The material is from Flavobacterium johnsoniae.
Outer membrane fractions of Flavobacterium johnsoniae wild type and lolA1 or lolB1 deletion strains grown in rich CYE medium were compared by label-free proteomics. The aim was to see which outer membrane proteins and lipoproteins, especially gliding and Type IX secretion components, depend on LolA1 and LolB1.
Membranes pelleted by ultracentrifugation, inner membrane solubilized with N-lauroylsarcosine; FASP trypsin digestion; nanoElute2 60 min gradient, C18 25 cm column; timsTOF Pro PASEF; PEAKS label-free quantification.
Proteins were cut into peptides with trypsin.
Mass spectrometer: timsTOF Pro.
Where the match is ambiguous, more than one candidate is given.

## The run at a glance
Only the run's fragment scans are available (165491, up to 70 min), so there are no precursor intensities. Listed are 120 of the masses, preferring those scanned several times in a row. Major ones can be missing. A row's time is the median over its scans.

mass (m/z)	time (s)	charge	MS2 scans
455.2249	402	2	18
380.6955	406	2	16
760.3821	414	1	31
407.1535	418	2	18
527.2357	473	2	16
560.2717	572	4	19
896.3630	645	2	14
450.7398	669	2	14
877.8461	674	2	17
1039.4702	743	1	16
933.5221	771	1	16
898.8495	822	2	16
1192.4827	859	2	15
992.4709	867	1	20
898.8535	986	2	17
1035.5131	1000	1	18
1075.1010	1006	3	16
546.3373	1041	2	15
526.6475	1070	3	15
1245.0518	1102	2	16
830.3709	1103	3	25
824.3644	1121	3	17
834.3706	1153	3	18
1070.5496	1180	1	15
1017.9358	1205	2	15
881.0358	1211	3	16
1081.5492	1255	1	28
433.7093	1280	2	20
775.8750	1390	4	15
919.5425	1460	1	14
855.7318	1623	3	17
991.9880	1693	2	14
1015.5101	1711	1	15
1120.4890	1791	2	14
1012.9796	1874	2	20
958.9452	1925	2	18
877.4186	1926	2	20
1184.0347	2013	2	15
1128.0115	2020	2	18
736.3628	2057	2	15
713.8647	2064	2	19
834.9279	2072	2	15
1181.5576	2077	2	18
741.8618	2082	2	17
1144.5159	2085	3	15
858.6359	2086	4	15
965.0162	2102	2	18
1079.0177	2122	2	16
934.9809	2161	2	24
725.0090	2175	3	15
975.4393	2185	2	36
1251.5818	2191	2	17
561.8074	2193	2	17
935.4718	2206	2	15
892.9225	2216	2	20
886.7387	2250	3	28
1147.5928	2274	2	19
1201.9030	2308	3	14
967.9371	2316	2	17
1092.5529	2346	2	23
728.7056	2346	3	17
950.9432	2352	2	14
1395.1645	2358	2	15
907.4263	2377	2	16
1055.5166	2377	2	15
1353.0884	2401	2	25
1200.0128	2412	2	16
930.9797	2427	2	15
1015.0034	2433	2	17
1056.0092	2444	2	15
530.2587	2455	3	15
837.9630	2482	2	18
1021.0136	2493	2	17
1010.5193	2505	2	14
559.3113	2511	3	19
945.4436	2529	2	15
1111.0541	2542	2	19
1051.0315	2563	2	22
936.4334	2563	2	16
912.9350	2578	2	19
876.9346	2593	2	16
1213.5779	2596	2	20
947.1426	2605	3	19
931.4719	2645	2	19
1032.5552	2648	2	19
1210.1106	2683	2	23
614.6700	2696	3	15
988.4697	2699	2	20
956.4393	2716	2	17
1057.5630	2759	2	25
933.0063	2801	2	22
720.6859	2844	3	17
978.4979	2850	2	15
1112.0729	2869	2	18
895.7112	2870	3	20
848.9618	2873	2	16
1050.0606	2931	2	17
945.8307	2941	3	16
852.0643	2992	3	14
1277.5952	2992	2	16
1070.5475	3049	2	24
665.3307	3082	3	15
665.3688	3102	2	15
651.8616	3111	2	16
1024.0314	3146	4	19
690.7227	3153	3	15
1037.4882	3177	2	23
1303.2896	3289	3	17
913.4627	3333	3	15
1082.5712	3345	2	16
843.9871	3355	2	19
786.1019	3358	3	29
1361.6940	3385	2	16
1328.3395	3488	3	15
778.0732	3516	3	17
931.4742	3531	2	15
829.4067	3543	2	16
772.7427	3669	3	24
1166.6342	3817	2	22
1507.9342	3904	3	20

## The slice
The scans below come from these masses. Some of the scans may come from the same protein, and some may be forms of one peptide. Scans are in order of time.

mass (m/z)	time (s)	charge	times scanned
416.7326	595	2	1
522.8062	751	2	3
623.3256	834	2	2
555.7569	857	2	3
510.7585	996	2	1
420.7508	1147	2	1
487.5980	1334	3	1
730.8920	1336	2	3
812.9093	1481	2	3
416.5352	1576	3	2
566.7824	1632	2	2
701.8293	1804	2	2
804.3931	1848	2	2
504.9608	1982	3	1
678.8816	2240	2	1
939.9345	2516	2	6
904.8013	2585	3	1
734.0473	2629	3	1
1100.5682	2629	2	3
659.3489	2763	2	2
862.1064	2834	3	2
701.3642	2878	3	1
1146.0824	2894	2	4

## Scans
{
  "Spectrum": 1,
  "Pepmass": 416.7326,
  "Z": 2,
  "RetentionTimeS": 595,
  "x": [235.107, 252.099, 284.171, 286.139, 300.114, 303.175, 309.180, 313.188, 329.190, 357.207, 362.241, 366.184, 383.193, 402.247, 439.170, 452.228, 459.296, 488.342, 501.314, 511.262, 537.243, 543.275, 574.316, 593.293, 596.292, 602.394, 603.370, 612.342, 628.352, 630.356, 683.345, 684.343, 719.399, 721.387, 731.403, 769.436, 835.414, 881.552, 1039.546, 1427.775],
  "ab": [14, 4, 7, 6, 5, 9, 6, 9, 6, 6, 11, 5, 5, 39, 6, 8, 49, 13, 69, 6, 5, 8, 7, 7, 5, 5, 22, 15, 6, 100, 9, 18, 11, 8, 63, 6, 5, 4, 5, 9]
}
Identified fragments:
y2 +QR 303.175
y3 +V 402.247
y4 +V 501.314
y5 +E 630.356
y6 +T 731.403
y5-18 612.342
Candidate sequences:
  TTEVVQR | 0.99

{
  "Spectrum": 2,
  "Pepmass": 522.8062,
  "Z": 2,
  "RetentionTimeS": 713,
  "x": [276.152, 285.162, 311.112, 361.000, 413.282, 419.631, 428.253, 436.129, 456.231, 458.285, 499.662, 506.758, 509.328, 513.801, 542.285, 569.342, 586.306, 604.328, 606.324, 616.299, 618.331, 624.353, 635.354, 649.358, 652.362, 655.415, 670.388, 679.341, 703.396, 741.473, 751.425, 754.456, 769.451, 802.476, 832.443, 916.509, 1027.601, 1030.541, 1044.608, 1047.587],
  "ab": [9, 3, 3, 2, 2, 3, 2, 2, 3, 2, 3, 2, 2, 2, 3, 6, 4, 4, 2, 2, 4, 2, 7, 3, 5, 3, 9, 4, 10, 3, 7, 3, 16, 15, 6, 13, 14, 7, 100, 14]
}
Identified fragments:
y2 +KE 276.152
y5 +QTV 604.328
y6 +V 703.396
y7 +V 802.476
y8 +N 916.509
b5 569.342
b6 +T 670.388
b7 +V 769.451
precursor-18(2+) 513.801
precursor 1044.608
int. VVQT 428.253
Candidate sequences:
  KNVVQTVKE | 0.99

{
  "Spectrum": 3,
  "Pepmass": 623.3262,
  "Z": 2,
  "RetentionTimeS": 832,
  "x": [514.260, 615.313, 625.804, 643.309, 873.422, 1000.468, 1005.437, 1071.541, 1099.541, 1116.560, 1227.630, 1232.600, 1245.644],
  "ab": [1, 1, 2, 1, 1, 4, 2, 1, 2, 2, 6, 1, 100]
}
Identified fragments:
b4 514.260
b5 +E 643.309
b9 1000.468
b10 +V 1099.541
a5 615.313
a10 1071.541
precursor 1245.644
Candidate sequences:
  ERLDEATGQVK | 0.90

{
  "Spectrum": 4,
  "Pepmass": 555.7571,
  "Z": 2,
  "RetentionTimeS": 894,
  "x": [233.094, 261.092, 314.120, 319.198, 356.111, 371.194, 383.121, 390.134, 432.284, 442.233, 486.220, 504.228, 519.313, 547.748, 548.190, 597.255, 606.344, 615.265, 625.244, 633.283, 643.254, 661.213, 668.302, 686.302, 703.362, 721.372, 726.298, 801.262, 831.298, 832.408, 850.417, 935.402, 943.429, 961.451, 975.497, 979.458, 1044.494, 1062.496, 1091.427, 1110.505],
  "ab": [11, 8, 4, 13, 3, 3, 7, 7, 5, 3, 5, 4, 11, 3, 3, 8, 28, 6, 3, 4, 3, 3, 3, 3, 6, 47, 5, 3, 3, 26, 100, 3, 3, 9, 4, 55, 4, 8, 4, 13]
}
Identified fragments:
y3 +TAK 319.198
y4 +L 432.284
y5 +S 519.313
y6 +S 606.344
y7 +D 721.372
y8 +E 850.417
y9 +E 979.458
b2 +ME 261.092
b3 +E 390.134
y7-18 703.362
y8-18 832.408
y9-18 961.451
b6-18 661.213
a2 233.094
precursor 1110.505
Candidate sequences:
  MEEDSSLTAK | 0.99

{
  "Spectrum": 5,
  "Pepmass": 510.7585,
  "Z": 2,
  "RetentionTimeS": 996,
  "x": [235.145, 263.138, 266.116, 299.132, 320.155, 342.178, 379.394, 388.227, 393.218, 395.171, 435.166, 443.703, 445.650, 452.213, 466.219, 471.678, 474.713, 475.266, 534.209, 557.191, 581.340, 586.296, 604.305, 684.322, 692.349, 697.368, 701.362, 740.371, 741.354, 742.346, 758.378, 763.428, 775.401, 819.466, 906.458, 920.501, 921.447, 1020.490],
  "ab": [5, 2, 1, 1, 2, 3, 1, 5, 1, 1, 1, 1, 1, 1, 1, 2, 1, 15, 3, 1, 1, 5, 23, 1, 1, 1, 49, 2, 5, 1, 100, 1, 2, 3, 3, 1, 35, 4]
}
Identified fragments:
y3 +VNR 388.227
y4 +S 475.266
y5 +E 604.305
y6 +P 701.362
y7 +G 758.378
y8 +Y 921.447
b2 +VY 263.138
b3 +G 320.155
y5-18 586.296
y6-17 684.322
y6-18(2+) 342.178
y7-18 740.371
y7-17 741.354
y8-18(2+) 452.213
a2 235.145
Candidate sequences:
  VYGPESVNR | 0.99

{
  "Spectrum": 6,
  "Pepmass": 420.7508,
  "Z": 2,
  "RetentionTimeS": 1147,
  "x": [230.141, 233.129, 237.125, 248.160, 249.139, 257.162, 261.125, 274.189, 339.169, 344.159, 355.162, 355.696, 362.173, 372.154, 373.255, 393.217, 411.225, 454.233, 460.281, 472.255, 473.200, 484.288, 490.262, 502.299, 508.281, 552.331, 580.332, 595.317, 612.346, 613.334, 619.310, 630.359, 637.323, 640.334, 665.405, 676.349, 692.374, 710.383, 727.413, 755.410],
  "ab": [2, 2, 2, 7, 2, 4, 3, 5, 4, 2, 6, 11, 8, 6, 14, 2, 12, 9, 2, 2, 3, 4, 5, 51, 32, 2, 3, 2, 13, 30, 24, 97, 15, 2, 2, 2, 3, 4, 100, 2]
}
Identified fragments:
y2 +VR 274.189
y3 +V 373.255
y4 +E 502.299
y5 +Q 630.359
y6 +P 727.413
y2-17 257.162
y4-18 484.288
y5-18 612.346
y5-17 613.334
y6-17 710.383
y6-17(2+) 355.696
int. PQE 355.162
int. PQEV 454.233
Candidate sequences:
  LPQEVVR | 0.99

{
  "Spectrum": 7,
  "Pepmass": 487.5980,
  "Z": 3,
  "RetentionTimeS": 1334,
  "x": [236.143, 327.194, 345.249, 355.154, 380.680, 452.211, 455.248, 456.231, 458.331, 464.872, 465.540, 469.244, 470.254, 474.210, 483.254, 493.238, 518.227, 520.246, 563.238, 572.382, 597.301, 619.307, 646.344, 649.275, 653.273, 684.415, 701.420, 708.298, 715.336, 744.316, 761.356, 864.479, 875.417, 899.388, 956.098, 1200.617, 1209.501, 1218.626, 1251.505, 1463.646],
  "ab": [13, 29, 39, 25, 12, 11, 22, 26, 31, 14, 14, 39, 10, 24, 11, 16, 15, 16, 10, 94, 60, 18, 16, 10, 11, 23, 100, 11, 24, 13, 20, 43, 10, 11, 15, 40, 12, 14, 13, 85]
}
Identified fragments:
y3 +VVK 345.249
y4 +I 458.331
y5 +N 572.382
y6 +E 701.420
y7 +Y 864.479
y10 +PEQ 1218.626
b4 469.244
b5 +Q 597.301
b6(2+) +Y 380.680
y10-18 1200.617
b4-17 452.211
int. KPEQ 483.254
int. PEQY 518.227
Candidate sequences:
  NKPEQYENIVVK | 0.99

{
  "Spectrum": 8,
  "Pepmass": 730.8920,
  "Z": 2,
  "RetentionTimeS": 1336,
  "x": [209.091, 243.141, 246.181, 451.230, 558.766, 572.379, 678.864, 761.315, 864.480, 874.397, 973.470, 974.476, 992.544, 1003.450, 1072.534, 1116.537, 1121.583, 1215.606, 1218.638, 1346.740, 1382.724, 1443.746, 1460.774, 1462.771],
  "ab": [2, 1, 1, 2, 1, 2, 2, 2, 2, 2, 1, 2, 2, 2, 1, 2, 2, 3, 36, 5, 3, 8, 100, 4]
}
The same neutral mass as scan 7, at another charge and at about the same time. The peaks in common include scan 7's y5, y7 and y10.
Identified fragments:
y2 +VK 246.181
y5 +NIV 572.379
y7 +YE 864.480
y8 +Q 992.544
y9 +E 1121.583
y10 +P 1218.638
y11 +K 1346.740
b2 +NK 243.141
b8 1003.450
b9 +I 1116.537
b9(2+) 558.766
b10 +V 1215.606
b4-18 451.230
precursor 1460.774
int. PEQYEN 761.315
Candidate sequences:
  NKPEQYENIVVK | 0.99

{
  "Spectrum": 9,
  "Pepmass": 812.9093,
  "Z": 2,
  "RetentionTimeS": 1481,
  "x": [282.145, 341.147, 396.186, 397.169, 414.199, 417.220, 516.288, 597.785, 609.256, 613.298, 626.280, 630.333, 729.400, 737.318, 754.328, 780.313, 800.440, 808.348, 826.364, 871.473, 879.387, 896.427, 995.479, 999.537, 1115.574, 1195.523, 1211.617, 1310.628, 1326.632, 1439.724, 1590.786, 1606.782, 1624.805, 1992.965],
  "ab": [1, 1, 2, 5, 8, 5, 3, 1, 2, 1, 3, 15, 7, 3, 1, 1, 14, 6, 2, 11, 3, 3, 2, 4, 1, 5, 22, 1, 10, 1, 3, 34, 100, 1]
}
Identified fragments:
y3 +QNR 417.220
y4 +V 516.288
y5 +N 630.333
y6 +V 729.400
y7 +A 800.440
y8 +A 871.473
y9 +Q 999.537
y11 +PD 1211.617
y12 +D 1326.632
y13 +I 1439.724
b4 414.199
b6 +PD 626.280
b7 +Q 754.328
b10 +AAV 995.479
y5-17 613.298
b3-17 282.145
b4-18 396.186
b4-17 397.169
b6-17 609.256
b7-17 737.318
b8-17 808.348
b9-17 879.387
precursor 1624.805
int. PDQ 341.147
Candidate sequences:
  QGIDPDQAAVNVQNR | 0.99

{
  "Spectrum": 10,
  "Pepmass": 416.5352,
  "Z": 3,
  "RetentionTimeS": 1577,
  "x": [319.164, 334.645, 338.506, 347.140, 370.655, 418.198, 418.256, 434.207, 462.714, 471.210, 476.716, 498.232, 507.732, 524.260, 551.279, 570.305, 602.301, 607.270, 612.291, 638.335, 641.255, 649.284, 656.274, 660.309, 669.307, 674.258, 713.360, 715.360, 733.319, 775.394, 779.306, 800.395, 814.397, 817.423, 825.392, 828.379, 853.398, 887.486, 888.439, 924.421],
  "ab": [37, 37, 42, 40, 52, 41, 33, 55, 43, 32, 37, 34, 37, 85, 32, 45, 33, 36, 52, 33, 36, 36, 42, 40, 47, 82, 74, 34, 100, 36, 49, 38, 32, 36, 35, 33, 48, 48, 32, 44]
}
Identified fragments: nothing assigned
Candidate sequences: unidentified

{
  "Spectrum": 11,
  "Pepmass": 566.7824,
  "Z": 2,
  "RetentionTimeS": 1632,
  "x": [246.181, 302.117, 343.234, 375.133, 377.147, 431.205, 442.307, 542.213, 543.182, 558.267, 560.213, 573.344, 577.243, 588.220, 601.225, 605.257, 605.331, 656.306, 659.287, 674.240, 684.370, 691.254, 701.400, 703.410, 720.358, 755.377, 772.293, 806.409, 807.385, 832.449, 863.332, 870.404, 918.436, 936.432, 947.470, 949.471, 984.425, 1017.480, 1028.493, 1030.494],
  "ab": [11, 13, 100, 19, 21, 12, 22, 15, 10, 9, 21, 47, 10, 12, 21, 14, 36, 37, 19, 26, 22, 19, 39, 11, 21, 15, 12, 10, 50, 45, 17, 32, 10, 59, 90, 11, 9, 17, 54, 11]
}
Identified fragments:
y2 +VK 246.181
y3 +P 343.234
y4 +V 442.307
y5 +M 573.344
y6 +Q 701.400
y7 +M 832.449
y8 +D 947.470
b5 560.213
b6 +M 691.254
y6-17 684.370
b5-17 543.182
precursor-17(2+) 558.267
int. DMQ 375.133
Candidate sequences:
  NADMQMVPVK | 0.99
Looks chimeric with: FNDVFNTM[Oxidation]K, 2+, precursor 566.26. Ions: b3 377.147, y5 656.306, y6 755.377, y7 870.404

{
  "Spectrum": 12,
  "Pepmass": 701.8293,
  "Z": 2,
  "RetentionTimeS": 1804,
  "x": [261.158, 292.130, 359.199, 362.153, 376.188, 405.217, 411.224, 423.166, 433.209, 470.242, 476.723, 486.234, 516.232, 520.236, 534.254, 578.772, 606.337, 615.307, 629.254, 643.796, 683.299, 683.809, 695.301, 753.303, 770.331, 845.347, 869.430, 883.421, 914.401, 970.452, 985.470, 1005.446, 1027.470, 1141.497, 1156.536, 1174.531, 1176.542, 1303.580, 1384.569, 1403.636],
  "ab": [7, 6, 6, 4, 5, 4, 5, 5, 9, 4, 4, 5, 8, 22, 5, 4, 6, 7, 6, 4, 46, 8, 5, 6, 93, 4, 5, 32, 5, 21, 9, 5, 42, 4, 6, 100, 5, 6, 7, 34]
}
Identified fragments:
y2 +NK 261.158
y6 683.299
y7 +S 770.331
y11 1174.531
y12 +E 1303.580
b3 +VEF 376.188
b4 +G 433.209
b5 +S 520.236
b8 +ISY 883.421
b9 +S 970.452
b10 +G 1027.470
y7-17 753.303
y9-18(2+) 476.723
y11-18 1156.536
y11-18(2+) 578.772
b6-18 615.307
int. FGS 292.130
Candidate sequences:
  VEFGSISYSGDNK | 0.99

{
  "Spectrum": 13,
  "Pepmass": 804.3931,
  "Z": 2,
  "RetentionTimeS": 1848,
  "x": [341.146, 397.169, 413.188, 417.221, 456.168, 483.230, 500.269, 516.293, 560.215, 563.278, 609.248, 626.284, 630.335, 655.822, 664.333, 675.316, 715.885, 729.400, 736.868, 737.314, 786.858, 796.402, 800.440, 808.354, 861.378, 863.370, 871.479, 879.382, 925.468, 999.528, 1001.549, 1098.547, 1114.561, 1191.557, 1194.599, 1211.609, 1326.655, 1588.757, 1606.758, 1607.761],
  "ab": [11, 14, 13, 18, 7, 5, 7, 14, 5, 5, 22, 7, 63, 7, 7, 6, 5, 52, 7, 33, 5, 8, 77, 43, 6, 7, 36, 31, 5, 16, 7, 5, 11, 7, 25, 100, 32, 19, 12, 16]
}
Compared with scan 9, the neutral mass is about 17.03 Da lighter. Recurring here: that scan's y4, y5, y6, y7, y8, y9, y11 and y12. Moved by the same mass: scan 9's b4 to 397.169, b6 to 609.248.
Identified fragments:
y3 +QNR 417.221
y4 +V 516.293
y5 +N 630.335
y6 +V 729.400
y7 +A 800.440
y8 +A 871.479
y9 +Q 999.528
y9(2+) 500.269
y10 +D 1114.561
y11 +P 1211.609
y12 +D 1326.655
b4 397.169
b6 +PD 609.248
b7 +Q 737.314
b8 +A 808.354
b9 +A 879.382
b12 +VNV 1191.557
y11-17 1194.599
b9-18 861.378
int. PDQ 341.146
Candidate sequences:
  [Gln->pyro-Glu]-QGIDPDQAAVNVQNR | 0.99

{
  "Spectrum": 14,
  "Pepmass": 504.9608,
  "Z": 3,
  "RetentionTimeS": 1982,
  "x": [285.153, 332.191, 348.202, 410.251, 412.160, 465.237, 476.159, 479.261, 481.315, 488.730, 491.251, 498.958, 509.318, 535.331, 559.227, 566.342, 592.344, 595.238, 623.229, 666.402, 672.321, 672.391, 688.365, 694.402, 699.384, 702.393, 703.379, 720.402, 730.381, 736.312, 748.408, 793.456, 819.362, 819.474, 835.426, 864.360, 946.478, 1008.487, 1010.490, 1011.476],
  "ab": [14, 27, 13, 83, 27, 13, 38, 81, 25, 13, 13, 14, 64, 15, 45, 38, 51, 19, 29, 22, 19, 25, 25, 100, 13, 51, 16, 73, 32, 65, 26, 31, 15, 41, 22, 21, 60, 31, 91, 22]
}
Identified fragments:
y3 +GQK 332.191
y4 +F 479.261
y5 +I 592.344
y6 +Q 720.402
y7 +V 819.474
b4 410.251
b5 +V 509.318
b6 +G 566.342
b7 +Q 694.402
b8 +V 793.456
y6-17 703.379
a7 666.402
precursor-18(3+) 498.958
int. VGQ 285.153
Candidate sequences:
  RVPGVGQVQIFGQK | 0.99

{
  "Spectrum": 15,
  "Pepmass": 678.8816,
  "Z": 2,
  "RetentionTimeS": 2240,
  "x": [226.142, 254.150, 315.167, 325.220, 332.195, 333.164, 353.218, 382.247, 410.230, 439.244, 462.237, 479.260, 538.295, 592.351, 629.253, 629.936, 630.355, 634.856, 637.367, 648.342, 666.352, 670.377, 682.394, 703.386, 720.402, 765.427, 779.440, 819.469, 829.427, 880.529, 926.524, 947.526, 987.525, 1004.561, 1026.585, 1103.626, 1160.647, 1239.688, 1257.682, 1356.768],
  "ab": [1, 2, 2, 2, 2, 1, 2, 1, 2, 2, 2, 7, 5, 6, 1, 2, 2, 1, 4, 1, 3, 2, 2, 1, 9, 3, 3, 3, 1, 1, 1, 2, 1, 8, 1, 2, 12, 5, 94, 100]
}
Against scan 14, the neutral mass is about 156.11 Da lighter. The peaks in common include that scan's y3, y4, y5, y6 and y7. Moved by the same mass: scan 14's b7 to 538.295 (b6 here).
Identified fragments:
y3 +GQK 332.195
y4 +F 479.260
y5 +I 592.351
y6 +Q 720.402
y7 +V 819.469
y8 +Q 947.526
y9 +G 1004.561
y10 +V 1103.626
y11 +G 1160.647
y12 +P 1257.682
b3 +VPG 254.150
b4 +V 353.218
b6 +GQ 538.295
b7 +V 637.367
b8 +Q 765.427
y3-17 315.167
y4-17 462.237
y6-17 703.386
y9-17 987.525
precursor-17(2+) 670.377
precursor 1356.768
Candidate sequences:
  VPGVGQVQIFGQK | 0.99

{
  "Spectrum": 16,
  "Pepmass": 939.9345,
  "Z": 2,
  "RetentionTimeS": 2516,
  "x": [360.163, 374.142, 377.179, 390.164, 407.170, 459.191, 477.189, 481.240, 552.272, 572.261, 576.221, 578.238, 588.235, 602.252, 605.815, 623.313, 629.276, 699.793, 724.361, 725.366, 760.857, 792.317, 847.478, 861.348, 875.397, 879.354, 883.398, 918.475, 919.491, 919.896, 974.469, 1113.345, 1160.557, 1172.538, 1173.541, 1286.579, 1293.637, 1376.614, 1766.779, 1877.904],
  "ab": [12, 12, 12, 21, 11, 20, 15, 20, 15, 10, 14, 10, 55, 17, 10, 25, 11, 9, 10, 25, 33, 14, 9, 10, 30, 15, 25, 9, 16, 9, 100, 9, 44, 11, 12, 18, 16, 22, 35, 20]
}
Identified fragments: nothing assigned
Candidate sequences: no reliable match

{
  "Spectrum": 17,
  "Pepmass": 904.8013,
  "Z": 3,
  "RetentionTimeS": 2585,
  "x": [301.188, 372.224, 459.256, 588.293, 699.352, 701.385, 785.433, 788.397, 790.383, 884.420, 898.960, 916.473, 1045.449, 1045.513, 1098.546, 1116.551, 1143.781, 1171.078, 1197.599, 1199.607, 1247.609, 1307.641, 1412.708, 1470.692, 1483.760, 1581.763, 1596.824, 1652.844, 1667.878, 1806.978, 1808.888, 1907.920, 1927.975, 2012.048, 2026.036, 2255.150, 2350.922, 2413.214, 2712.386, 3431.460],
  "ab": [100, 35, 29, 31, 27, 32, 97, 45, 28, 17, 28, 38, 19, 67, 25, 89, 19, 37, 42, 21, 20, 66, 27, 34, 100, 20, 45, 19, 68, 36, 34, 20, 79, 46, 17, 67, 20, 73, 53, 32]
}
Identified fragments:
y3 +PGK 301.188
y4 +A 372.224
y5 +S 459.256
y6 +E 588.293
y7 +L 701.385
y9 +QS 916.473
y10 +E 1045.513
y11 +A 1116.551
y19 1927.975
b8 785.433
b14 1412.708
b15 +A 1483.760
b16 +I 1596.824
b17 +A 1667.878
b18(2+) +E 898.960
b20 +QS 2012.048
b23(2+) +LES 1171.078
y11-18 1098.546
b19-17 1907.920
b24-18(2+) 1197.599
precursor 2712.386
Candidate sequences:
  KMANAGLVPSDVTQAIAEQSLESAPGK | 0.90

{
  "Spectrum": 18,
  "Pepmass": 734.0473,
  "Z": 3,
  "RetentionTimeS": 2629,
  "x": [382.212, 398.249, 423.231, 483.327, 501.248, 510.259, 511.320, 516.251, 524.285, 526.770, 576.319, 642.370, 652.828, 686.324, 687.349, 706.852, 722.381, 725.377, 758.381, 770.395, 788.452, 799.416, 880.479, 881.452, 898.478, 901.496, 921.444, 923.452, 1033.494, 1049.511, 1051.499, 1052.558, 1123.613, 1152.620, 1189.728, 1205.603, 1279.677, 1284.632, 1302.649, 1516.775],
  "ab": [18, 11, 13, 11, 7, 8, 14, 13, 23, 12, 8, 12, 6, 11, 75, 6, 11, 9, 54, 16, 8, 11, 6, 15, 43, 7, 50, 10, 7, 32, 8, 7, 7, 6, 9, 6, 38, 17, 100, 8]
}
Identified fragments:
y3 +TFR 423.231
y4 +T 524.285
y5 +Y 687.349
y6 +A 758.381
y7 +Y 921.444
y8 +Q 1049.511
y10 +GV 1205.603
y11 +P 1302.649
b5 511.320
b6 +M 642.370
b8 +QQ 898.478
b10 +PG 1052.558
b12 +VQ 1279.677
y8-18(2+) 516.251
y11-18 1284.632
y12-18(2+) 706.852
b8-18 880.479
b8-17 881.452
a5 483.327
int. QPGV 382.212
int. QIMQ 501.248
Candidate sequences:
  VIGQIMQQPGVQYAYTTFR | 0.99

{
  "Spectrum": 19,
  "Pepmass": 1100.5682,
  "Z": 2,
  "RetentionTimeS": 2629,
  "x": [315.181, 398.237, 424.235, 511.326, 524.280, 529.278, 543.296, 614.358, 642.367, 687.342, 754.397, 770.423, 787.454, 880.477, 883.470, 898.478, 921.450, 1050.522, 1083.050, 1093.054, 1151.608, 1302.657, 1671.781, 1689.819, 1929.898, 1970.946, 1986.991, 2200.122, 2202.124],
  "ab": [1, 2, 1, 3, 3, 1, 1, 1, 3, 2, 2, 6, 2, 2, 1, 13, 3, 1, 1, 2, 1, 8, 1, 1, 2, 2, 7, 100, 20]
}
The same neutral mass as scan 18, at another charge and at about the same time. The peaks in common include that scan's b5, b6, b8, y4, y5, y7 and y11.
Identified fragments:
y4 524.280
y5 +Y 687.342
y7 +YA 921.450
y11 1302.657
y14 +MQQ 1689.819
b4 398.237
b5 +I 511.326
b6 +M 642.367
b7 +Q 770.423
b8 +Q 898.478
b11 +PGV 1151.608
y14-18 1671.781
y17-17 1970.946
b8-18 880.477
precursor 2200.122
Candidate sequences:
  VIGQIMQQPGVQYAYTTFR | 0.99

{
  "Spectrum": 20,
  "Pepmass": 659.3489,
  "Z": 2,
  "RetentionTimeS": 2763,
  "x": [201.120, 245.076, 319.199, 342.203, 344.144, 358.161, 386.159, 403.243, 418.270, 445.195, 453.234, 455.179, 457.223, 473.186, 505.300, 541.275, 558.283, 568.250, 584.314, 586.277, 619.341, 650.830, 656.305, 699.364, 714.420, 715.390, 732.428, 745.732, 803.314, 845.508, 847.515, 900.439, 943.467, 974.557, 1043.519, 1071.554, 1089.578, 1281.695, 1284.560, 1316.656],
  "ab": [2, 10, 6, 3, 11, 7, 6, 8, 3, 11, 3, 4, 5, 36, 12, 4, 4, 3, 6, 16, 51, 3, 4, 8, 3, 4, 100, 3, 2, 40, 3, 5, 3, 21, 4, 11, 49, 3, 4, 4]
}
Identified fragments:
y3 +TAK 319.199
y4 +V 418.270
y5 +S 505.300
y6 +N 619.341
y7 +L 732.428
y8 +I 845.508
y9 +E 974.557
y10 +D 1089.578
b3 +DID 344.144
b4 +E 473.186
b5 +I 586.277
b6 +L 699.364
b8 +NS 900.439
y7-18 714.420
y7-17 715.390
y10-18 1071.554
b4-18 455.179
b5-18 568.250
a2 201.120
a4 445.195
a5 558.283
precursor-17(2+) 650.830
int. DE 245.076
int. IDE 358.161
Candidate sequences:
  DIDEILNSVTAK | 0.99

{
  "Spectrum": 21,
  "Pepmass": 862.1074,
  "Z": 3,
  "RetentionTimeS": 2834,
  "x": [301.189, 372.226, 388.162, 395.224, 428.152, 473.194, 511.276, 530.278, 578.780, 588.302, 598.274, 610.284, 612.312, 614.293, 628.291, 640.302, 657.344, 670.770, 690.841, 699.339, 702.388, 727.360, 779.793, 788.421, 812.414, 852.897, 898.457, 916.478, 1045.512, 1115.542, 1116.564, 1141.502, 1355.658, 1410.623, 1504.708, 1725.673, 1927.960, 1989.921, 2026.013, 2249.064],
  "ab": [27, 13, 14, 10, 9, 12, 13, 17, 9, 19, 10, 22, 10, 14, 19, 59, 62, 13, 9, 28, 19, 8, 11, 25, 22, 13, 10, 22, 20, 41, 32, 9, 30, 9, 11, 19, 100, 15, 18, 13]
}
Against scan 17, the neutral mass is about 128.08 Da lighter. Recurring here: that scan's y3, y4, y6, y9, y10, y11 and y19. Shifted by that mass: that scan's b8 to 657.344 (b7 here), b15 to 1355.658 (b14 here).
Identified fragments:
y3 +PGK 301.189
y4 +A 372.226
y6 +ES 588.302
y8 +SL 788.421
y9 +Q 916.478
y10 +E 1045.512
y11 +A 1116.564
y19 1927.960
b4 388.162
b7 +GLV 657.344
b14 1355.658
y9-18 898.457
Candidate sequences:
  MANAGLVPSDVTQAIAEQSLESAPGK | 0.90

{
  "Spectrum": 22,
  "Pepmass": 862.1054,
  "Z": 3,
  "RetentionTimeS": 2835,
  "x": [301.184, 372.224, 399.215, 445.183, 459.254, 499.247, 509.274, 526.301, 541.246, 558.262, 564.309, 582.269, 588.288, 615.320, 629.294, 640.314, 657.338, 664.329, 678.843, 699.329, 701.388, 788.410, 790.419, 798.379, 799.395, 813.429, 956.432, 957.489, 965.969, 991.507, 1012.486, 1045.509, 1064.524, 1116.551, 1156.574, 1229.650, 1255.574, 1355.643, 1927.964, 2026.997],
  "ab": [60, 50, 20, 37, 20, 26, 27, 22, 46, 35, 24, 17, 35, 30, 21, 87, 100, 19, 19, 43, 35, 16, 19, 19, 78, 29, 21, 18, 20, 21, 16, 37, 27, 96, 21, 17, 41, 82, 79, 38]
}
The same precursor as scan 21 and at about the same time. Shared peaks include scan 21's b14, y3, y4, y6, y8, y10, y11 and y19.
Identified fragments:
y3 +PGK 301.184
y4 +A 372.224
y5 +S 459.254
y6 +E 588.288
y7 +L 701.388
y8 +S 788.410
y10 +EQ 1045.509
y11 +A 1116.551
y12 +I 1229.650
y12(2+) 615.320
y19 1927.964
y20 +V 2026.997
b5 445.183
b6 +L 558.262
b7 +V 657.338
b10 +PSD 956.432
b12 +VT 1156.574
b14 +QA 1355.643
b6-17 541.246
b7-17 640.314
Candidate sequences:
  MANAGLVPSDVTQAIAEQSLESAPGK | 0.99

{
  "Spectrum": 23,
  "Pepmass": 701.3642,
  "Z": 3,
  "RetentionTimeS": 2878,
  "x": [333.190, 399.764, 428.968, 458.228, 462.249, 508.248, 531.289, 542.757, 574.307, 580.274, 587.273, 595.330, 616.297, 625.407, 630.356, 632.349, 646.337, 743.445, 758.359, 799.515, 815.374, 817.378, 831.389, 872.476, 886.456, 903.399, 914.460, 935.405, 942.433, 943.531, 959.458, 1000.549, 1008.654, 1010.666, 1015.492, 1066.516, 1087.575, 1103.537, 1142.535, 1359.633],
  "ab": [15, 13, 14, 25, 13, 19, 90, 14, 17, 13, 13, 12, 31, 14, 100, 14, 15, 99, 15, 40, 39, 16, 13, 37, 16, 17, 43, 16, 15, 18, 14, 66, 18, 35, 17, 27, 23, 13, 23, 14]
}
Identified fragments:
y4 531.289
y5 +V 630.356
y6 +I 743.445
y7 +E 872.476
y8 +A 943.531
y9 +G 1000.549
y10 +S 1087.575
b7 758.359
b8 +G 815.374
b9 +V 914.460
b10 +T 1015.492
b14 1359.633
a9 886.456
Candidate sequences:
  MPPVEGFGVTSGAEIVLQDR | 0.98

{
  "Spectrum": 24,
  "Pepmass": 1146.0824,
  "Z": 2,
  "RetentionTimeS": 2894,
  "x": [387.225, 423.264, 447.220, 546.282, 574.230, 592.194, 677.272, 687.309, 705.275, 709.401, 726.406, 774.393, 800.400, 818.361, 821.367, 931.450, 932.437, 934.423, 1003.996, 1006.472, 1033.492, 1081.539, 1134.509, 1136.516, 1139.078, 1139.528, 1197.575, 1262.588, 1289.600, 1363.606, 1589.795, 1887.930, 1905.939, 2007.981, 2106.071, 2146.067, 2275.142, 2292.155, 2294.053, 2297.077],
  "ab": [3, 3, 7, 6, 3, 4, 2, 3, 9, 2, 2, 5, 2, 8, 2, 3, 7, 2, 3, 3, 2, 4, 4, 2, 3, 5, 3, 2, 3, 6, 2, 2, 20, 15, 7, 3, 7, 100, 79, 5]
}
Identified fragments:
y3 +YIK 423.264
y9 1081.539
b4 387.225
b7 +PLE 726.406
y13-18(2+) 774.393
y16-17 1887.930
Candidate sequences:
  SVVTPLEEQINGVENMQYIK | 0.60
  none of these | 0.40

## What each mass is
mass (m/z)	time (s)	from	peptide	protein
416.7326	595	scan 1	TTEVVQR	Hydrophobe/amphiphile efflux-1 (HAE1) family protein (A0A1M5MZ37)
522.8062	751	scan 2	KNVVQTVKE	Hydrophobe/amphiphile efflux-1 (HAE1) family protein (A0A1M5MZ37)
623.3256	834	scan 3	ERLDEATGQVK	Hydrophobe/amphiphile efflux-1 (HAE1) family protein (A0A1M5MZ37)
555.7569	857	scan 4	MEEDSSLTAK	Hydrophobe/amphiphile efflux-1 (HAE1) family protein (A0A1M5MZ37)
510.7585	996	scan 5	VYGPESVNR	Hydrophobe/amphiphile efflux-1 (HAE1) family protein (A0A1M5MZ37)
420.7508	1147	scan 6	LPQEVVR	Hydrophobe/amphiphile efflux-1 (HAE1) family protein (A0A1M5MZ37)
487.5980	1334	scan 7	NKPEQYENIVVK	Hydrophobe/amphiphile efflux-1 (HAE1) family protein (A0A1M5MZ37)
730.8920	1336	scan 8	NKPEQYENIVVK	Hydrophobe/amphiphile efflux-1 (HAE1) family protein (A0A1M5MZ37)
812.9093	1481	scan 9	QGIDPDQAAVNVQNR	Hydrophobe/amphiphile efflux-1 (HAE1) family protein (A0A1M5MZ37)
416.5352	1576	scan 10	unlabelled	-
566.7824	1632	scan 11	NADMQMVPVK	Hydrophobe/amphiphile efflux-1 (HAE1) family protein (A0A1M5MZ37)
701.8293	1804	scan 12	VEFGSISYSGDNK	Hydrophobe/amphiphile efflux-1 (HAE1) family protein (A0A1M5MZ37)
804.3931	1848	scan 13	[Gln->pyro-Glu]-QGIDPDQAAVNVQNR	Hydrophobe/amphiphile efflux-1 (HAE1) family protein (A0A1M5MZ37)
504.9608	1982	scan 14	RVPGVGQVQIFGQK	Hydrophobe/amphiphile efflux-1 (HAE1) family protein (A0A1M5MZ37)
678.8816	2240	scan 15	VPGVGQVQIFGQK	Hydrophobe/amphiphile efflux-1 (HAE1) family protein (A0A1M5MZ37)
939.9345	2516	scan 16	unlabelled	-
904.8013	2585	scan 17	KMANAGLVPSDVTQAIAEQSLESAPGK	Hydrophobe/amphiphile efflux-1 (HAE1) family protein (A0A1M5MZ37)
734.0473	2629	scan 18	VIGQIMQQPGVQYAYTTFR	Hydrophobe/amphiphile efflux-1 (HAE1) family protein (A0A1M5MZ37)
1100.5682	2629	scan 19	VIGQIMQQPGVQYAYTTFR	Hydrophobe/amphiphile efflux-1 (HAE1) family protein (A0A1M5MZ37)
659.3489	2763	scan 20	DIDEILNSVTAK	Hydrophobe/amphiphile efflux-1 (HAE1) family protein (A0A1M5MZ37)
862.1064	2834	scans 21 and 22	MANAGLVPSDVTQAIAEQSLESAPGK	Hydrophobe/amphiphile efflux-1 (HAE1) family protein (A0A1M5MZ37)
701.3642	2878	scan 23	MPPVEGFGVTSGAEIVLQDR	Hydrophobe/amphiphile efflux-1 (HAE1) family protein (A0A1M5MZ37)
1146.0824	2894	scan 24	SVVTPLEEQINGVENMQYIK (uncertain)	Hydrophobe/amphiphile efflux-1 (HAE1) family protein (A0A1M5MZ37), if the peptide is right

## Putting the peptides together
- Scans 1, 2, 3, 4, 5, 6, 7, 8, 9, 11, 12, 13, 14, 15, 17, 18, 19, 20, 21, 22 and 23: 17 peptides of Hydrophobe/amphiphile efflux-1 (HAE1) family protein (SAMN05444388_104359, A0A1M5MZ37). These scans cover residues 96-110, 118-124, 169-182, 194-220, 240-251, 266-278, 329-339, 418-427, 592-598, 647-658, 672-691, 706-724, 796-805, 813-821 and 1042-1050 of its 1050 residues. Scan 24 may belong here too.